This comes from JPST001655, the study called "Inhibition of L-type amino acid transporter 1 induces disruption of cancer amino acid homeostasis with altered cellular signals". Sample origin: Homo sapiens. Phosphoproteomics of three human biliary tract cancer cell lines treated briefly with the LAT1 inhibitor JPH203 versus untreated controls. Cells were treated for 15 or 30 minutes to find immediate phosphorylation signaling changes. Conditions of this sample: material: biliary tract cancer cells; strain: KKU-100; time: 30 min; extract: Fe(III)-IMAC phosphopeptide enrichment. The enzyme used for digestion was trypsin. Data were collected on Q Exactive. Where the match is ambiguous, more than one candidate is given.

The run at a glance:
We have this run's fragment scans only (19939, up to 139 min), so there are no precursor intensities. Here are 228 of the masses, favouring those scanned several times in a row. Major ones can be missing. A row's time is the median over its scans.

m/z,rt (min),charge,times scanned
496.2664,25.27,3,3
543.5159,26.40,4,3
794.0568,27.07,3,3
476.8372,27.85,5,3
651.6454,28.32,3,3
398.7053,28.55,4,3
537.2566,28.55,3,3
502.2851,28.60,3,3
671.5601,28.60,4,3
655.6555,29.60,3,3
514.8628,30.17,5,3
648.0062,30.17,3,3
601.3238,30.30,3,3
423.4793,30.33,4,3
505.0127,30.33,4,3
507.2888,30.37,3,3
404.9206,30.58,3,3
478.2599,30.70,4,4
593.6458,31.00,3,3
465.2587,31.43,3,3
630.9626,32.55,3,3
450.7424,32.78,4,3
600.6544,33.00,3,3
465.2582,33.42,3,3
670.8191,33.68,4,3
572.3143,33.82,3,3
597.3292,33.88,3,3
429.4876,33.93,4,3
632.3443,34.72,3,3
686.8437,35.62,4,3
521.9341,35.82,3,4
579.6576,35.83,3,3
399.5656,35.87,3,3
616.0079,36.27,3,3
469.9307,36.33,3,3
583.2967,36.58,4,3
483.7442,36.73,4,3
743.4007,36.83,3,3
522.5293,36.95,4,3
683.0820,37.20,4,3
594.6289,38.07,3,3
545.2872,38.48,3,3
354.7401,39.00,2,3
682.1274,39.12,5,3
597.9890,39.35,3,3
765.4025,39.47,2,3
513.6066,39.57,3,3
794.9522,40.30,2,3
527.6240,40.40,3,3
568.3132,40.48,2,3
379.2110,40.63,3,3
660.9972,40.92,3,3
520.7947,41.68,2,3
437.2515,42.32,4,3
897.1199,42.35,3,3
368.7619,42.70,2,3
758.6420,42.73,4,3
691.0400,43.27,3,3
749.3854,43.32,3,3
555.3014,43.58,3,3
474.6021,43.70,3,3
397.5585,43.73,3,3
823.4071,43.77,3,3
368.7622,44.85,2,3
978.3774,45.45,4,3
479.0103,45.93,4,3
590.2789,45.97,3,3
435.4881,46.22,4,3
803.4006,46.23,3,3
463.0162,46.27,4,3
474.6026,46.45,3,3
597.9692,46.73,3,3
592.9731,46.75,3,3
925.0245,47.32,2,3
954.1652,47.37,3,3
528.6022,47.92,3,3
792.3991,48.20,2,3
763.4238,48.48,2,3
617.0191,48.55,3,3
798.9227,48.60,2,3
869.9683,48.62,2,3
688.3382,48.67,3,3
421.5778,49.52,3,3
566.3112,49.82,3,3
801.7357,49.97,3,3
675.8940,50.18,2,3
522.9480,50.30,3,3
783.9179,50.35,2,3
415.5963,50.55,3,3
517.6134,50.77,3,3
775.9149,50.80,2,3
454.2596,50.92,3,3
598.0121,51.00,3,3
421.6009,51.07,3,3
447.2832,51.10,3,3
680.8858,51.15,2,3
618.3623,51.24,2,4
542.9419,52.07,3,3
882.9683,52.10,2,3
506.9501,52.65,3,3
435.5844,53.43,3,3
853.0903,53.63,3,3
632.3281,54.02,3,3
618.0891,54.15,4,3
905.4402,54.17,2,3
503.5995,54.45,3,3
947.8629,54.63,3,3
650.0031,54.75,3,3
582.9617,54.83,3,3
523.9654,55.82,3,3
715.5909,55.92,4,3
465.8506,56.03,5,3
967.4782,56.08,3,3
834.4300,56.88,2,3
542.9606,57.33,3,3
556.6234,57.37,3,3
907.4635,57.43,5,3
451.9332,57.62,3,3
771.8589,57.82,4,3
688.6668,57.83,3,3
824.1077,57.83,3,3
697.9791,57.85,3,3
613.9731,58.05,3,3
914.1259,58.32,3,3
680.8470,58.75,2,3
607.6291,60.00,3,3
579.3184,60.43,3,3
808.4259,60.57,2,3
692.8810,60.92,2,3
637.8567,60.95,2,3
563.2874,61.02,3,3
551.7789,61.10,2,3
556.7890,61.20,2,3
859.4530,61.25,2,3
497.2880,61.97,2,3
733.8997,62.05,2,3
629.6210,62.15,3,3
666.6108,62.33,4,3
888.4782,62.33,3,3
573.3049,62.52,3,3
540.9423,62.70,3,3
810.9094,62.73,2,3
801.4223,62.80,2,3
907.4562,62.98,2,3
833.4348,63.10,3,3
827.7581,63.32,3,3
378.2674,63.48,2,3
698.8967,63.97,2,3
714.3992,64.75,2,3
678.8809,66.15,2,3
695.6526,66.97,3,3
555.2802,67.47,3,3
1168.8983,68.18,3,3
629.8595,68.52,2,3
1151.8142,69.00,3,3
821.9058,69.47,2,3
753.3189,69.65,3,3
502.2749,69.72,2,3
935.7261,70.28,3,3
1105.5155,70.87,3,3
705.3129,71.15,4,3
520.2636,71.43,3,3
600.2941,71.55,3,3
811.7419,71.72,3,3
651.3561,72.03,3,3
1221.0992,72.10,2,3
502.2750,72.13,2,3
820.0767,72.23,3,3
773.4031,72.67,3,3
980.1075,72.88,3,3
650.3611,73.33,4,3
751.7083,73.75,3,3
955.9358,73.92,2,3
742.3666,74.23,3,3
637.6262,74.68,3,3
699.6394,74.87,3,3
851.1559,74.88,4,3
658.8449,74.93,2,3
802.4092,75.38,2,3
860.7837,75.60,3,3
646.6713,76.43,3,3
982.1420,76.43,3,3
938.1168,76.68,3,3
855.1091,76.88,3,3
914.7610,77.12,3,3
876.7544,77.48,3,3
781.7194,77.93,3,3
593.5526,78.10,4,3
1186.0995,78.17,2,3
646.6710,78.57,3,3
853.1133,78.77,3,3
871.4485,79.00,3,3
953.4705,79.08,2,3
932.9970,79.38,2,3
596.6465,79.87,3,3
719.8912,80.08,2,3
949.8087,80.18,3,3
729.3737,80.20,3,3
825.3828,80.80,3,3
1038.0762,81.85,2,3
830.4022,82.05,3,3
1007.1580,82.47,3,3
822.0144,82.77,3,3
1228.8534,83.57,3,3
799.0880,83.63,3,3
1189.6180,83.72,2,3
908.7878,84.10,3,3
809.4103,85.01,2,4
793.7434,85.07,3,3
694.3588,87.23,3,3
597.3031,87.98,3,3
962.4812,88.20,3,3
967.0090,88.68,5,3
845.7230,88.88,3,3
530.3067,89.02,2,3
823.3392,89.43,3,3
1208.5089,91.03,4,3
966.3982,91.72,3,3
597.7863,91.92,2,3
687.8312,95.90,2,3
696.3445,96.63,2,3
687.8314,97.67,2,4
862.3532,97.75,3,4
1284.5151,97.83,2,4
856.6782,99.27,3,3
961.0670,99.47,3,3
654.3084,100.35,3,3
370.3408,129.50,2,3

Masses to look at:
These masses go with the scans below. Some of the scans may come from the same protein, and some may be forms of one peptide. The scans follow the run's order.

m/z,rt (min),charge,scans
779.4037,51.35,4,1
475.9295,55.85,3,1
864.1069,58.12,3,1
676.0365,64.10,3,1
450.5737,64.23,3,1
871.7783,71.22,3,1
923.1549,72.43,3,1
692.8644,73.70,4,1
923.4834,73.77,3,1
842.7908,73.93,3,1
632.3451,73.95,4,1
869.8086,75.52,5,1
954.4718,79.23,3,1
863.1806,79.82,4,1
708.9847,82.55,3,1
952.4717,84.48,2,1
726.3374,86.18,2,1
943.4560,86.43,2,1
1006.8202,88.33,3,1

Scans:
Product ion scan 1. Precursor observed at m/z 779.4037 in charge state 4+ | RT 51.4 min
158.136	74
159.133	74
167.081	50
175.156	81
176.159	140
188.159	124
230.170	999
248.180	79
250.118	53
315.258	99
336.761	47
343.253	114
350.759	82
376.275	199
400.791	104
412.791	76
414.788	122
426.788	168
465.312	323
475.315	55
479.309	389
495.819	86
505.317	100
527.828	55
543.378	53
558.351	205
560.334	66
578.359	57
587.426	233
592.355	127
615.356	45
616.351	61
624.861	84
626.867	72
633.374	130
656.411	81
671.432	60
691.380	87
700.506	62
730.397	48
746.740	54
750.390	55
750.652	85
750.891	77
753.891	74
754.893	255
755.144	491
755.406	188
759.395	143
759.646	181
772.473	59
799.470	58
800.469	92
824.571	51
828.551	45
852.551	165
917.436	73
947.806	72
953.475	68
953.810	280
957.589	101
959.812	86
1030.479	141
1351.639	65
Peak assignments: no assignments
Proposed peptide: unknown

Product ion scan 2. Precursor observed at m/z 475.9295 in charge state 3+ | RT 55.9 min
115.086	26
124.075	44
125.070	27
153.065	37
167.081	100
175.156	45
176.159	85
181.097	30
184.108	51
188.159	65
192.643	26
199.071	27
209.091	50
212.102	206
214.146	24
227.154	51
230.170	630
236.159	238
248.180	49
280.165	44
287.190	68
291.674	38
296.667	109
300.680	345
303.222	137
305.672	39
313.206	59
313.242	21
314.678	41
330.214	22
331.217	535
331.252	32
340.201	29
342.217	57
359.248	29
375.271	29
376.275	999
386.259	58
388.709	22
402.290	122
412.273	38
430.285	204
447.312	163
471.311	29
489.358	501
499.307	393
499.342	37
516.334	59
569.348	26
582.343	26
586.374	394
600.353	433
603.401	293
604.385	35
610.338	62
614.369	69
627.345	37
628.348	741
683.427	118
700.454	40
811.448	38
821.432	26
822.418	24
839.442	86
Peak assignments:
376.275 y1 +K(tmt)
489.358 y2 +L
603.401 y3 +N
700.454 y4 +P
331.217 b1 +(tmt)-T
430.285 b2 +V
359.248 y1-17
586.374 y3-17
683.427 y4-17
342.217 y4-17^2
412.273 b2-18
499.307 b3-98
628.348 b4-98
839.442 b6-98
303.222 a1
402.290 a2
184.108 PN-28 internal
212.102 PN internal
230.170 intact tag
Proposed peptide: (tmt)-TVS(ph)EPNLK(tmt), probability 99%
Source protein: Histone deacetylase 7 (HDAC7, Q8WUI4)

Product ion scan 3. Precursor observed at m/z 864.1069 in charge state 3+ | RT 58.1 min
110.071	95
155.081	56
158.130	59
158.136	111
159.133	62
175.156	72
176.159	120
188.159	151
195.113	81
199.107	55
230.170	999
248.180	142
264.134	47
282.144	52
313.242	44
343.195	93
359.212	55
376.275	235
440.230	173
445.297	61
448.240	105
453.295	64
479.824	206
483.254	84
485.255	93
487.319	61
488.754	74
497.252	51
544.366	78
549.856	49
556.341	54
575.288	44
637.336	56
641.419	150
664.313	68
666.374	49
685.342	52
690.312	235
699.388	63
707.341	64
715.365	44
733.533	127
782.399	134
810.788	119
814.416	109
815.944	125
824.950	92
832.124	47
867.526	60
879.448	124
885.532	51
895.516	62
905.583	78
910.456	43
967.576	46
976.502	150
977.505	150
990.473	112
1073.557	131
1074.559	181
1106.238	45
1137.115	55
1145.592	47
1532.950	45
Peak assignments:
685.342 y6
782.399 y7 +P
879.448 y8 +P
440.230 y8^2
976.502 y9 +P
488.754 y9^2
1073.557 y10 +P
487.319 b2 +(tmt)-TR
497.252 b6^2
556.341 b3-98
343.195 b4-98^2
895.516 b6-98
230.170 intact tag
977.505 y9 13C
Proposed peptide: (tmt)-TRS(ph)EPLPPSATAPPPPGPMQPR, probability 85%; (tmt)-T(ph)RSEPLPPSATAPPPPGPMQPR, probability 5%
Source protein: Histone deacetylase 7 (HDAC7, Q8WUI4)

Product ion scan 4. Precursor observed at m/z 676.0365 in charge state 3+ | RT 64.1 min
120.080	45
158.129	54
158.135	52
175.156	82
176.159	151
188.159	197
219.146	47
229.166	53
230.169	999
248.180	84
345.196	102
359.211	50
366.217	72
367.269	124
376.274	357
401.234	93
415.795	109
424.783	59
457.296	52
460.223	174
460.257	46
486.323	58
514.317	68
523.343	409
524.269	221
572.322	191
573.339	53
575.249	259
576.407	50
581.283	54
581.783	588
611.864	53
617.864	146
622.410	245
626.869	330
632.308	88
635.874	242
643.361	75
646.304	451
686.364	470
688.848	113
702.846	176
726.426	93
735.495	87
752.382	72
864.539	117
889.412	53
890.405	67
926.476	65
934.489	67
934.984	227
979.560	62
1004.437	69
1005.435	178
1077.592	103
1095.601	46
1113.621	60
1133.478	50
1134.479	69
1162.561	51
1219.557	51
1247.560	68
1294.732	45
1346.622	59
Peak assignments:
376.274 y1 +K(tmt)
523.343 y2 +F
622.410 y3 +V
735.495 y4 +I
864.539 y5 +E
979.560 y6 +D
726.426 y8^2 +K(tmt)D
345.196 b1 +(tmt)-D
460.223 b2 +D
575.249 b3 +D
524.269 b5^2 +K(tmt)D
1162.561 b6 +D
581.783 b6^2
646.304 b7^2 +E
702.846 b8^2 +I
752.382 b9^2 +V
120.080 imm F
230.169 intact tag
Proposed peptide: (tmt)-DDDK(tmt)DDEIVFK(tmt), probability 99%
Source protein: MKI67 FHA domain-interacting nucleolar phosphoprotein (NIFK, Q9BYG3)

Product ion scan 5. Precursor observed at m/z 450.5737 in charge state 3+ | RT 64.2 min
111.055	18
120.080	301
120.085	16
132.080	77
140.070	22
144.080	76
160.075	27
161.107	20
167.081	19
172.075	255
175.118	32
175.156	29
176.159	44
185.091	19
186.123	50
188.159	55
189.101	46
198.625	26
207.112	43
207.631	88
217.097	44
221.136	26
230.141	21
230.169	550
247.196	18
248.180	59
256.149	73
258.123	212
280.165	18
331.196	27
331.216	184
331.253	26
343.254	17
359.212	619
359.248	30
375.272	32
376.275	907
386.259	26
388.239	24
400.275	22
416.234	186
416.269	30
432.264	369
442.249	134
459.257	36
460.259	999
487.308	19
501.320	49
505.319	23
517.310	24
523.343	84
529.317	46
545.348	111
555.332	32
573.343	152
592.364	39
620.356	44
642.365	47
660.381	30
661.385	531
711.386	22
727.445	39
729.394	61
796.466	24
Peak assignments:
376.275 y1 +K(tmt)
523.343 y2 +F
359.212 b1 +(tmt)-E
460.259 b2 +T
573.343 b3 +L
660.381 b4 +S
359.248 y1-17
592.364 y3-98
442.249 b2-18
555.332 b3-18
642.365 b4-18
729.394 b5-98
331.216 a1
432.264 a2
545.348 a3
120.080 imm F
230.169 intact tag
Proposed peptide: (tmt)-ETLSS(ph)FK(tmt), probability 70%; (tmt)-ETLS(ph)SFK(tmt), probability 25%
Source protein: Pecanex-like protein 3 (PCNX3, Q9H6A9)

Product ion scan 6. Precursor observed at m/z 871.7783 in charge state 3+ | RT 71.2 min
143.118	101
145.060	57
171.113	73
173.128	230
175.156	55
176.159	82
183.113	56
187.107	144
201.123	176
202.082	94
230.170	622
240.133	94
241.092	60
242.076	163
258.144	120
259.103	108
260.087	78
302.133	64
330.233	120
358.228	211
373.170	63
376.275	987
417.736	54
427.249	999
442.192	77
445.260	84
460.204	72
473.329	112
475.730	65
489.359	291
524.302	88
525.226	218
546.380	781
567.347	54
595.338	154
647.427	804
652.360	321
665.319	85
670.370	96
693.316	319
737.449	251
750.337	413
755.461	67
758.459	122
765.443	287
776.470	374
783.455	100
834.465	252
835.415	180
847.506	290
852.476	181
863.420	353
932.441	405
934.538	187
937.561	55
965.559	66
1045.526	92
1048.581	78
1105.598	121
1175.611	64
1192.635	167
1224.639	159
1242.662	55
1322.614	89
Peak assignments:
376.275 y1 +K(tmt)
489.359 y2 +L
546.380 y3 +G
647.427 y4 +T
776.470 y5 +E
847.506 y6 +A
934.538 y7 +S
1048.581 y8 +N
1105.598 y9 +G
1192.635 y10 +S
358.228 b1 +(tmt)-Q
525.226 b2 +S(ph)
693.316 b4 +PA
750.337 b5 +G
863.420 b6 +I
1322.614 b11
758.459 y5-18
1175.611 y10-17
427.249 b2-98
524.302 b3-98
595.338 b4-98
652.360 b5-98
765.443 b6-98
852.476 b7-98
932.441 b7-18
965.559 b8-98
1045.526 b8-18
1224.639 b11-98
330.233 a1
665.319 a4
143.118 GI-28 internal
145.060 GS internal
171.113 GI internal
173.128 IS-28 internal
183.113 IS-18 internal
187.107 VS internal
201.123 IS internal
202.082 NS internal
240.133 GIS-18 internal
241.092 SGN-18 internal
242.076 GSD-18 internal
258.144 GIS internal
259.103 SGN internal
260.087 GSD internal
302.133 SDV internal
373.170 LGSD internal
230.170 intact tag
Proposed peptide: (tmt)-QS(ph)PAGISLGSDVSGNSAETGLK(tmt), probability 99%
Source protein: AP-4 complex subunit epsilon-1 (AP4E1, Q9UPM8)

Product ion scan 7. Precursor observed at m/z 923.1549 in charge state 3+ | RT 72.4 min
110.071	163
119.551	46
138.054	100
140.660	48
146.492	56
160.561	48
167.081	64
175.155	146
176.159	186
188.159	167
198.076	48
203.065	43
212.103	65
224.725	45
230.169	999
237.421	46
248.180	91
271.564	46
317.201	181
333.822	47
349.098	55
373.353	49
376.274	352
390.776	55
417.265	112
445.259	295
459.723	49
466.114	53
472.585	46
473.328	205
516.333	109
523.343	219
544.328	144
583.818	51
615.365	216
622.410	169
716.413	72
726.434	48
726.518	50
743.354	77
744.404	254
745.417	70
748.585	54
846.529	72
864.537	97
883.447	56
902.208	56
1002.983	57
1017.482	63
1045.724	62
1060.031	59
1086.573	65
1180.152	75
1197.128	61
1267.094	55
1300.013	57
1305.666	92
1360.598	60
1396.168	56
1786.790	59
Relative to scan 4, the neutral mass is about 741.36 Da heavier. Recurring here: scan 4's y1, y2, y3, y5 and y8^2.
Peak assignments:
376.274 y1 +K(tmt)
523.343 y2 +F
622.410 y3 +V
864.537 y5 +EI
726.434 y8^2 +K(tmt)DD
317.201 b1 +(tmt)-S
445.259 b2 +Q
544.328 b3 +V
615.365 b4 +A
744.404 b5 +E
846.529 y5-18
417.265 a2
516.333 a3
716.413 a5
230.169 intact tag
Proposed peptide: (tmt)-SQVAELNDDDK(tmt)DDEIVFK(tmt), probability 99%
Source protein: MKI67 FHA domain-interacting nucleolar phosphoprotein (NIFK, Q9BYG3)

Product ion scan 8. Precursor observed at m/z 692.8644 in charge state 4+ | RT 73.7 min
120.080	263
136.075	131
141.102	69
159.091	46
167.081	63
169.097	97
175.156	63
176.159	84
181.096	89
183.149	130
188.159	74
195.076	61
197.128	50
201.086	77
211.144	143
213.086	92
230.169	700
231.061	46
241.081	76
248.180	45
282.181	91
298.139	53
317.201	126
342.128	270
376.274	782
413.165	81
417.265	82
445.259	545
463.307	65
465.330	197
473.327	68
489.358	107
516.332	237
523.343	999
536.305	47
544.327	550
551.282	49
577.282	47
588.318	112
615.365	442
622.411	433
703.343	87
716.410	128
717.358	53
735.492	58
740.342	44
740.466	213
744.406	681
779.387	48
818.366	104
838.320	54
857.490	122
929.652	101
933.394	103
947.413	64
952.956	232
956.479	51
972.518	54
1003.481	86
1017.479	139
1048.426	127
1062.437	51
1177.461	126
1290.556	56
Relative to scan 7, this peptide measures about 0.99 Da heavier. Recurring here: scan 7's b1, b2, b3, b4, b5, y1, y2 and y3.
Peak assignments:
376.274 y1 +K(tmt)
523.343 y2 +F
622.411 y3 +V
735.492 y4 +I
956.479 y12^2
317.201 b1 +(tmt)-S
445.259 b2 +Q
544.327 b3 +V
615.365 b4 +A
744.406 b5 +E
857.490 b6 +L
972.518 b7 +N(deam)
952.956 b13^2
1017.479 b14^2 +E
417.265 a2
516.332 a3
716.410 a5
201.086 AE internal
231.061 N(deam)D internal
588.318 DDK(tmt) internal
703.343 DDDK(tmt) internal
717.358 K(tmt)DDE internal
120.080 imm F
230.169 intact tag
Proposed peptide: (tmt)-SQVAELN(deam)DDDK(tmt)DDEIVFK(tmt), probability 98%
Source protein: MKI67 FHA domain-interacting nucleolar phosphoprotein (NIFK, Q9BYG3)

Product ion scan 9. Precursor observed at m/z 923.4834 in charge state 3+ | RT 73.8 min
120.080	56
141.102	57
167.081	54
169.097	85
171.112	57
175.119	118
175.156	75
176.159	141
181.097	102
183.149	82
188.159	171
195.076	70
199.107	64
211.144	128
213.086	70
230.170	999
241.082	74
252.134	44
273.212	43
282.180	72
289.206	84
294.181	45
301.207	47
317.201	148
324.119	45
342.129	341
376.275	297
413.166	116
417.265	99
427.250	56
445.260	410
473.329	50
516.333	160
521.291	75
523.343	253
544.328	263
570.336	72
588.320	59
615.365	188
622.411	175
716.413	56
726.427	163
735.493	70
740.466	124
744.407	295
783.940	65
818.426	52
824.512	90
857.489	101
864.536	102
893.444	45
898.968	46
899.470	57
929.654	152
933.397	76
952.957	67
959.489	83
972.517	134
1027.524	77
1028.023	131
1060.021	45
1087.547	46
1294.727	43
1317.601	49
The same neutral mass as scan 8, in a different charge state and at about the same time. Recurring here: that scan's b5, b6, b7, b13^2, y1, y2, y3 and y4.
Peak assignments:
376.275 y1 +K(tmt)
523.343 y2 +F
622.411 y3 +V
735.493 y4 +I
864.536 y5 +E
726.427 y8^2 +K(tmt)DD
783.940 y9^2 +D
898.968 y11^2 +DD
317.201 b1 +(tmt)-S
445.260 b2 +Q
544.328 b3 +V
615.365 b4 +A
744.407 b5 +E
857.489 b6 +L
972.517 b7 +N(deam)
1087.547 b8 +D
1317.601 b10 +DD
952.957 b13^2 +K(tmt)DD
427.250 b2-18
289.206 a1
417.265 a2
516.333 a3
716.413 a5
171.112 VA internal
588.320 DDK(tmt) internal
120.080 imm F
230.170 intact tag
899.470 y11^2 13C
Proposed peptide: (tmt)-SQVAELN(deam)DDDK(tmt)DDEIVFK(tmt), probability 99%
Source protein: MKI67 FHA domain-interacting nucleolar phosphoprotein (NIFK, Q9BYG3)

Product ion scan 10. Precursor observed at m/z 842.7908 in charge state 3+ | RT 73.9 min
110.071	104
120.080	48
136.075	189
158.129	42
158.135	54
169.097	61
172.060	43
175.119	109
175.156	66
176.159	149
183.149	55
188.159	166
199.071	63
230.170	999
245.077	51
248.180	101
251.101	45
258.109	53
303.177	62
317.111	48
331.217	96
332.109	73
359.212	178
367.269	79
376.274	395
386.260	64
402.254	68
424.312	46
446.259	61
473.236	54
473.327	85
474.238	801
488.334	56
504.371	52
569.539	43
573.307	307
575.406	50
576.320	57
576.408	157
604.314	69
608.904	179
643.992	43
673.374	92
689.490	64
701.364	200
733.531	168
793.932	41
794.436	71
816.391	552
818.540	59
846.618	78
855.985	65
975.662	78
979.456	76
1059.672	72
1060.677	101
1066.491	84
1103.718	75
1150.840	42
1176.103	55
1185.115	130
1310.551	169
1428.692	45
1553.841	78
Peak assignments:
376.274 y1 +K(tmt)
733.531 y2 +K(tmt)
367.269 y2^2
846.618 y3 +I
975.662 y4 +E
488.334 y4^2
1103.718 y5 +Q
608.904 y6^2 +L
855.985 y10^2
359.212 b1 +(tmt)-E
474.238 b2 +D
573.307 b3 +V
701.364 b4 +Q
816.391 b5 +D
979.456 b6 +Y
1066.491 b7 +S
1310.551 b9 +ED
331.217 a1
673.374 a4
245.077 ED internal
251.101 YS internal
258.109 QE internal
332.109 SED internal
136.075 imm Y
230.170 intact tag
Proposed peptide: (tmt)-EDVQDYSEDLQEIK(tmt)K(tmt), probability 99%
Source protein: Mitochondrial proton/calcium exchanger protein (LETM1, O95202)

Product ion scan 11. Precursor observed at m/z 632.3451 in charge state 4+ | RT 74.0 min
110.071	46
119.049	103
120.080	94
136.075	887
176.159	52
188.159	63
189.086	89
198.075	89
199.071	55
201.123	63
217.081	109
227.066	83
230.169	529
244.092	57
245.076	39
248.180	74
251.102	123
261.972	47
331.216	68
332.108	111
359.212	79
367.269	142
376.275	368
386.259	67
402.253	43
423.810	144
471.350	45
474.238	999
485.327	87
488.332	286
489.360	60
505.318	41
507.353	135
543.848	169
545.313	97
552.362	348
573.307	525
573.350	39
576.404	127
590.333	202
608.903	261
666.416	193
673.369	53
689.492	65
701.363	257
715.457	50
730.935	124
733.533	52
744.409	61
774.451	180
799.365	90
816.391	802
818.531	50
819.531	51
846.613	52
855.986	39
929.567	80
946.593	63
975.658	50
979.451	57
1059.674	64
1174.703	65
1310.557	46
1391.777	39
The same neutral mass as scan 10, in a different charge state and at about the same time. The peaks in common include that scan's y1, y2, y2^2, y3, y4, y4^2, y6^2 and y10^2.
Peak assignments:
376.275 y1 +K(tmt)
733.533 y2 +K(tmt)
367.269 y2^2
846.613 y3 +I
423.810 y3^2
975.658 y4 +E
488.332 y4^2
552.362 y5^2 +Q
608.903 y6^2 +L
666.416 y7^2 +D
730.935 y8^2 +E
774.451 y9^2 +S
855.986 y10^2 +Y
359.212 b1 +(tmt)-E
474.238 b2 +D
573.307 b3 +V
701.363 b4 +Q
816.391 b5 +D
979.451 b6 +Y
1310.557 b9 +SED
543.848 y5-17^2
799.365 b5-17
331.216 a1
545.313 a3
673.369 a4
189.086 SE-28 internal
199.071 SE-18 internal
217.081 SE internal
227.066 ED-18 internal
244.092 QD internal
245.076 ED internal
251.102 YS internal
332.108 SED internal
471.350 IK(tmt) internal
136.075 imm Y
230.169 intact tag
Proposed peptide: (tmt)-EDVQDYSEDLQEIK(tmt)K(tmt), probability 99%
Source protein: Mitochondrial proton/calcium exchanger protein (LETM1, O95202)

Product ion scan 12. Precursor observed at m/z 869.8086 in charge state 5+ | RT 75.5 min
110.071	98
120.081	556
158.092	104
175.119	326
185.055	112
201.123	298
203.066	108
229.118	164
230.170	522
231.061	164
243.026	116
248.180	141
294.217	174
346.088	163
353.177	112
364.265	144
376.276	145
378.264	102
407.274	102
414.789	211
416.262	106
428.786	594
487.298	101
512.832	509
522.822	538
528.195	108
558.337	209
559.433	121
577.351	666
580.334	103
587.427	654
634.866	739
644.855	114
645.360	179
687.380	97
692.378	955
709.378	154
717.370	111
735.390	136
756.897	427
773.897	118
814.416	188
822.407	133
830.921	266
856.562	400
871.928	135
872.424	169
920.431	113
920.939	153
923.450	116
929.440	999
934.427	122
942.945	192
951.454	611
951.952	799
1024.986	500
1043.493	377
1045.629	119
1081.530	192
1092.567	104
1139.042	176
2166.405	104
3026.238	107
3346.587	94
Peak assignments:
175.119 y1 +R
416.262 y3 +QL
487.298 y4 +A
558.337 y5 +A
687.380 y6 +E
522.822 y7^2 +K(tmt)
580.334 y8^2 +D
644.855 y9^2 +E
709.378 y10^2 +E
773.897 y11^2 +E
830.921 y12^2 +N
587.427 b1 +(tmt)-K(tmt)
294.217 b1^2
378.264 b3^2 +PA
856.562 b4 +T
428.786 b4^2
512.832 b6^2 +PA
577.351 b7^2 +E
634.866 b8^2 +D
692.378 b9^2 +D
756.897 b10^2 +E
814.416 b11^2 +D
871.928 b12^2 +D
929.440 b13^2 +D
1043.493 b15^2 +ID
158.092 y1-17
822.407 y12-17^2
951.454 y15-98^2
1024.986 y16-98^2
1081.530 y17-98^2
1139.042 y18-98^2
920.431 b13-18^2
559.433 a1
201.123 DI-28 internal
203.066 DD-28 internal
229.118 DI internal
231.061 DD internal
346.088 DDD internal
528.195 PAEDD internal
120.081 imm F
230.170 intact tag
645.360 y9^2 13C
872.424 b12^2 13C
920.939 b13-18^2 13C
951.952 y15-98^2 13C
Proposed peptide: (tmt)-K(tmt)PATPAEDDEDDDIDLFGS(ph)DNEEEDK(tmt)EAAQLR, probability 99%
Source protein: Elongation factor 1-delta (EEF1D, P29692)

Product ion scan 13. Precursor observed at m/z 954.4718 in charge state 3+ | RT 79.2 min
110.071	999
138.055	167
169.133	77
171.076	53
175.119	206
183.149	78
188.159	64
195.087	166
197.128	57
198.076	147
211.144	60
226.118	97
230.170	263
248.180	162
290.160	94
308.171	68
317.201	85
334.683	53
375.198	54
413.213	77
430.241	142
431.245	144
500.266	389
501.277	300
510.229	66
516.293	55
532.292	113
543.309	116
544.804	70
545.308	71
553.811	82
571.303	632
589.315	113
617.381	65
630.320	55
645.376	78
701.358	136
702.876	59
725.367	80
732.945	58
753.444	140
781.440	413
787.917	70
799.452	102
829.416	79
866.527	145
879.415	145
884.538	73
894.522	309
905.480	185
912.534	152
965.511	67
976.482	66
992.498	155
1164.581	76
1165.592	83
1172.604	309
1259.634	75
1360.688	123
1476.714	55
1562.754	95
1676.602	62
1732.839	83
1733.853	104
Peak assignments:
175.119 y1 +R
430.241 y4 +PSA
501.277 y5 +A
630.320 y6 +E
701.358 y7 +A
829.416 y8 +Q
976.482 y9 +F
1172.604 y11 +PV
1259.634 y12 +S
1360.688 y13 +T
1562.754 y15 +SD
1732.839 y17 +GL
317.201 b1 +(tmt)-S
431.245 b2 +N
879.415 b6
992.498 b7 +I
413.213 y4-17
500.266 b3-98
571.303 b4-98
781.440 b6-98
894.522 b7-98
516.293 b8-98^2
544.804 b9-98^2
169.133 PV-28 internal
183.149 PL-28 internal
195.087 HG internal
197.128 PV internal
211.144 PL internal
308.171 IHG internal
110.071 imm H
230.170 intact tag
545.308 b9-98^2 13C
1733.853 y17 13C
Proposed peptide: (tmt)-SNS(ph)APLIHGLSDTSPVFQAEAPSAR, probability 99%
Source protein: PPP2R1A-PPP2R2A-interacting phosphatase regulator 1 (PABIR1, Q96E09)

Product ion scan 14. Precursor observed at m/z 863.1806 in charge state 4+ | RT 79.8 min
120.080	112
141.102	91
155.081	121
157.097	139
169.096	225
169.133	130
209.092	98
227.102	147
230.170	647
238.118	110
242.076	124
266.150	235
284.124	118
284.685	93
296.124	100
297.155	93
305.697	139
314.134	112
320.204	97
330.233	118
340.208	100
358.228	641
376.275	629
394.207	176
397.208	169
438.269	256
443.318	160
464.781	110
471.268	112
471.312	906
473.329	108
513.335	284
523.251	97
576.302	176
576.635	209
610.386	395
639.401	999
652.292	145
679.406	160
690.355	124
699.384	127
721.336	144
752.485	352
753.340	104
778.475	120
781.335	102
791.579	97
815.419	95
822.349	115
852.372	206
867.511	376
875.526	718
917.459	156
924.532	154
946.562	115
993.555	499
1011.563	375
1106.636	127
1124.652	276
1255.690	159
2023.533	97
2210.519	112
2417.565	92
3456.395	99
Peak assignments:
376.275 y1 +K(tmt)
513.335 y2 +H
610.386 y3 +P
305.697 y3^2
721.336 y25^4
358.228 b1 +(tmt)-Q
471.312 b2 +L
639.401 b4 +PA
752.485 b5 +L
867.511 b6 +D
924.532 b7 +G
1011.563 b8 +S
1124.652 b9 +L
1255.690 b10 +M
679.406 y4-98
340.208 y4-98^2
778.475 y5-98
875.526 y6-98
438.269 y6-98^2
946.562 y7-98
815.419 y13-98^2
993.555 b8-18
1106.636 b9-18
330.233 a1
443.318 a2
141.102 PA-28 internal
155.081 GP internal
169.096 PA internal
209.092 PE-18 internal
227.102 PE internal
266.150 PPA internal
284.124 GPE internal
296.124 PES-18 internal
297.155 PAQ internal
314.134 PES internal
394.207 PPAQ internal
397.208 PALD internal
523.251 PPAQE internal
652.292 PPAQEE internal
230.170 intact tag
Proposed peptide: (tmt)-QLPALDGSLMGPESPPAQEEEAPVS(ph)PHK(tmt), probability 99%
Source protein: Protein KRI1 homolog (KRI1, Q8N9T8)

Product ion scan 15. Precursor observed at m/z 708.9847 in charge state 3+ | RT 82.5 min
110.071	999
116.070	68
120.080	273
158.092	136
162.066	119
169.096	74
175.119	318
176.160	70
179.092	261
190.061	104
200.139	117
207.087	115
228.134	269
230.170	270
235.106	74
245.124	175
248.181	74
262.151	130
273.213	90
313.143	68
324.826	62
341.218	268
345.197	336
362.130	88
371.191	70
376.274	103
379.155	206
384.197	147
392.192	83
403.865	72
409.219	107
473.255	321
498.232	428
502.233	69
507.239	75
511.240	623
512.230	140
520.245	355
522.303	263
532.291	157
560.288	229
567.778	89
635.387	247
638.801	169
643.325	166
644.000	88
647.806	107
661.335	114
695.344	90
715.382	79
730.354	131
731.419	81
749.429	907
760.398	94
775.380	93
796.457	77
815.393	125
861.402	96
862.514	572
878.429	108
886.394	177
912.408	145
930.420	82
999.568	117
Peak assignments:
175.119 y1 +R
262.151 y2 +S
409.219 y3 +F
522.303 y4 +L
635.387 y5 +L
749.429 y6 +N
862.514 y7 +I
999.568 y8 +H
345.197 b1 +(tmt)-D
473.255 b2 +Q
560.288 b3 +S
661.335 b4 +T
158.092 y1-17
245.124 y2-17
392.192 y3-17
731.419 y6-18
643.325 b4-18
730.354 b5-98
861.402 b6-98
532.291 a3
200.139 IN-28 internal
228.134 IN internal
235.106 FS internal
341.218 INL internal
110.071 imm H
120.080 imm F
230.170 intact tag
Proposed peptide: (tmt)-DQSTS(ph)MS(ph)HINLLFSR, probability 95%; (tmt)-DQST(ph)SMS(ph)HINLLFSR, probability 5%
Source protein: Protein FAM171A1 (FAM171A1, Q5VUB5)

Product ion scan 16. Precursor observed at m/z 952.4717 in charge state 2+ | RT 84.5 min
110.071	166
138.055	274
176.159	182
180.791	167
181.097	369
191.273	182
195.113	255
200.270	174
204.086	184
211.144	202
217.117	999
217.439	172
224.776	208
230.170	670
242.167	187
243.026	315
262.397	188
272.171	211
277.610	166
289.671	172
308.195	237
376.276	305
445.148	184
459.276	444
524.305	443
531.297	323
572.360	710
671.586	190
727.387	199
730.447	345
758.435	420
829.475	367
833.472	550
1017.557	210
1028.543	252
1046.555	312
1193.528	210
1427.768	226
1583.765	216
Peak assignments:
217.117 y2 +PT
524.305 y5 +PPL
459.276 b2 +(tmt)-TQ
572.360 b3 +L
758.435 b4 +W
829.475 b5 +A
730.447 a4
308.195 PPL internal
230.170 intact tag
Proposed peptide: (tmt)-TQLWASEPGT(ph)PPLPT, probability 65%; other, probability 35%
Source protein: Serrate RNA effector molecule homolog (SRRT, Q9BXP5), if the peptide is right

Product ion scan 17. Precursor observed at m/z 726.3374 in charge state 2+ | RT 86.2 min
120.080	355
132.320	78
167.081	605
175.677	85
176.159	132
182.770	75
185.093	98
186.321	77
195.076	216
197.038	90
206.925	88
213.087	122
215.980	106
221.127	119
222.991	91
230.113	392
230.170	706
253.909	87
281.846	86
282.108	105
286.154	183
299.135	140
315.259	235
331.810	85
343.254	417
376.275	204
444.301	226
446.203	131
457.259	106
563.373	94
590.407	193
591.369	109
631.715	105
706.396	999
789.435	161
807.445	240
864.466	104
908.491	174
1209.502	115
Peak assignments:
230.113 y2 +PN
343.254 b1 +(tmt)-L
444.301 b2 +T
591.369 b3 +F
706.396 b4 +D
807.445 b5 +T
908.491 b6 +T
213.087 y2-17
299.135 y3-98
446.203 y4-98
789.435 b5-18
315.259 a1
563.373 a3
120.080 imm F
230.170 intact tag
Proposed peptide: (tmt)-LTFDTTFS(ph)PN, probability 99%
Source protein: Non-selective voltage-gated ion channel VDAC2 (VDAC2, P45880)

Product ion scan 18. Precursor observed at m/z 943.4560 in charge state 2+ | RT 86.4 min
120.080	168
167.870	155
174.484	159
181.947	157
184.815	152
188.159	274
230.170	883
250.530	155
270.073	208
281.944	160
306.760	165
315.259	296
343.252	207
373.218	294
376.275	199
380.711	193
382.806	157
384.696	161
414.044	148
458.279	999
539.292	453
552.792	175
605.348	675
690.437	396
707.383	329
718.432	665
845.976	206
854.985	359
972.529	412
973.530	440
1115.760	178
Peak assignments:
373.218 y3 +PTR
343.252 b1 +(tmt)-I
458.279 b2 +D
605.348 b3 +F
718.432 b4 +I
539.292 y5-98
707.383 y7-98
315.259 a1
690.437 a4
120.080 imm F
230.170 intact tag
Proposed peptide: (tmt)-IDFIPVS(ph)PAPS(ph)PTR, probability 98%
Source protein: PPP2R1A-PPP2R2A-interacting phosphatase regulator 1 (PABIR1, Q96E09)

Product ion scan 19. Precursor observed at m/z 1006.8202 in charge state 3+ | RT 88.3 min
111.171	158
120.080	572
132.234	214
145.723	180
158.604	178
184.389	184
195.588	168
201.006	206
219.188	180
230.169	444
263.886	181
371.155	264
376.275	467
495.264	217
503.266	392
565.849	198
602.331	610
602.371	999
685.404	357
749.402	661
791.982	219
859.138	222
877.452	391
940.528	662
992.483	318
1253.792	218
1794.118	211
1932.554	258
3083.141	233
Peak assignments:
376.275 y1 +K(tmt)
602.371 y3 +PE
503.266 b3 +(tmt)-DAS
602.331 b4 +V
749.402 b5 +F
877.452 b6 +Q
992.483 b7 +D
685.404 y4-98
940.528 y7-98
120.080 imm F
230.169 intact tag
Proposed peptide: (tmt)-DASVFQDESNMSVLDIPSAT(ph)PEK(tmt), probability 90%
Source protein: Transcription initiation factor TFIID subunit 1 (TAF1, P21675)

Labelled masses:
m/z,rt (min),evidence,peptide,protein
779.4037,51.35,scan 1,unlabelled,-
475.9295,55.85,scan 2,(tmt)-TVS(ph)EPNLK(tmt),HDAC7
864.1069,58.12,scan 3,(tmt)-TRS(ph)EPLPPSATAPPPPGPMQPR (site uncertain),HDAC7
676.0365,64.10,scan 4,(tmt)-DDDK(tmt)DDEIVFK(tmt),NIFK
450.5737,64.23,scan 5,(tmt)-ETLSS(ph)FK(tmt) (site uncertain),PCNX3
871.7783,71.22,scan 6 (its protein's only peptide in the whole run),(tmt)-QS(ph)PAGISLGSDVSGNSAETGLK(tmt),AP4E1 (rests on one peptide)
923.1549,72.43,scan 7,(tmt)-SQVAELNDDDK(tmt)DDEIVFK(tmt),NIFK
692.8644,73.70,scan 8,(tmt)-SQVAELN(deam)DDDK(tmt)DDEIVFK(tmt),NIFK
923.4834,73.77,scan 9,(tmt)-SQVAELN(deam)DDDK(tmt)DDEIVFK(tmt),NIFK
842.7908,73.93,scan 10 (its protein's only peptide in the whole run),(tmt)-EDVQDYSEDLQEIK(tmt)K(tmt),LETM1 (rests on one peptide)
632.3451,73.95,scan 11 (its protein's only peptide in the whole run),(tmt)-EDVQDYSEDLQEIK(tmt)K(tmt),LETM1 (rests on one peptide)
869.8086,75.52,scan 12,(tmt)-K(tmt)PATPAEDDEDDDIDLFGS(ph)DNEEEDK(tmt)EAAQLR,EEF1D
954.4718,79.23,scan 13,(tmt)-SNS(ph)APLIHGLSDTSPVFQAEAPSAR,PABIR1
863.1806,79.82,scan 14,(tmt)-QLPALDGSLMGPESPPAQEEEAPVS(ph)PHK(tmt),KRI1
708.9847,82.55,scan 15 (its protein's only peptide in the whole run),(tmt)-DQSTS(ph)MS(ph)HINLLFSR (site uncertain),FAM171A1 (rests on one peptide)
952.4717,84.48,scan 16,(tmt)-TQLWASEPGT(ph)PPLPT (uncertain),"SRRT, if the peptide is right"
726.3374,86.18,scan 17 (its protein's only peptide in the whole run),(tmt)-LTFDTTFS(ph)PN,VDAC2 (rests on one peptide)
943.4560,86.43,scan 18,(tmt)-IDFIPVS(ph)PAPS(ph)PTR,PABIR1
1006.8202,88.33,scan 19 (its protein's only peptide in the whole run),(tmt)-DASVFQDESNMSVLDIPSAT(ph)PEK(tmt),TAF1 (rests on one peptide)

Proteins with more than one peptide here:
- Scans 2 and 3: 2 peptides of Histone deacetylase 7 (HDAC7, Q8WUI4). These scans cover residues 153-160 and 356-377 of its 952 residues.
- Scans 4, 7, 8 and 9: 2 peptides of MKI67 FHA domain-interacting nucleolar phosphoprotein (NIFK, Q9BYG3). These scans cover residues 247-264 of its 293 residues.
- Scans 13 and 18: 2 peptides of PPP2R1A-PPP2R2A-interacting phosphatase regulator 1 (PABIR1, Q96E09). These scans cover residues 35-59 and 137-150 of its 287 residues.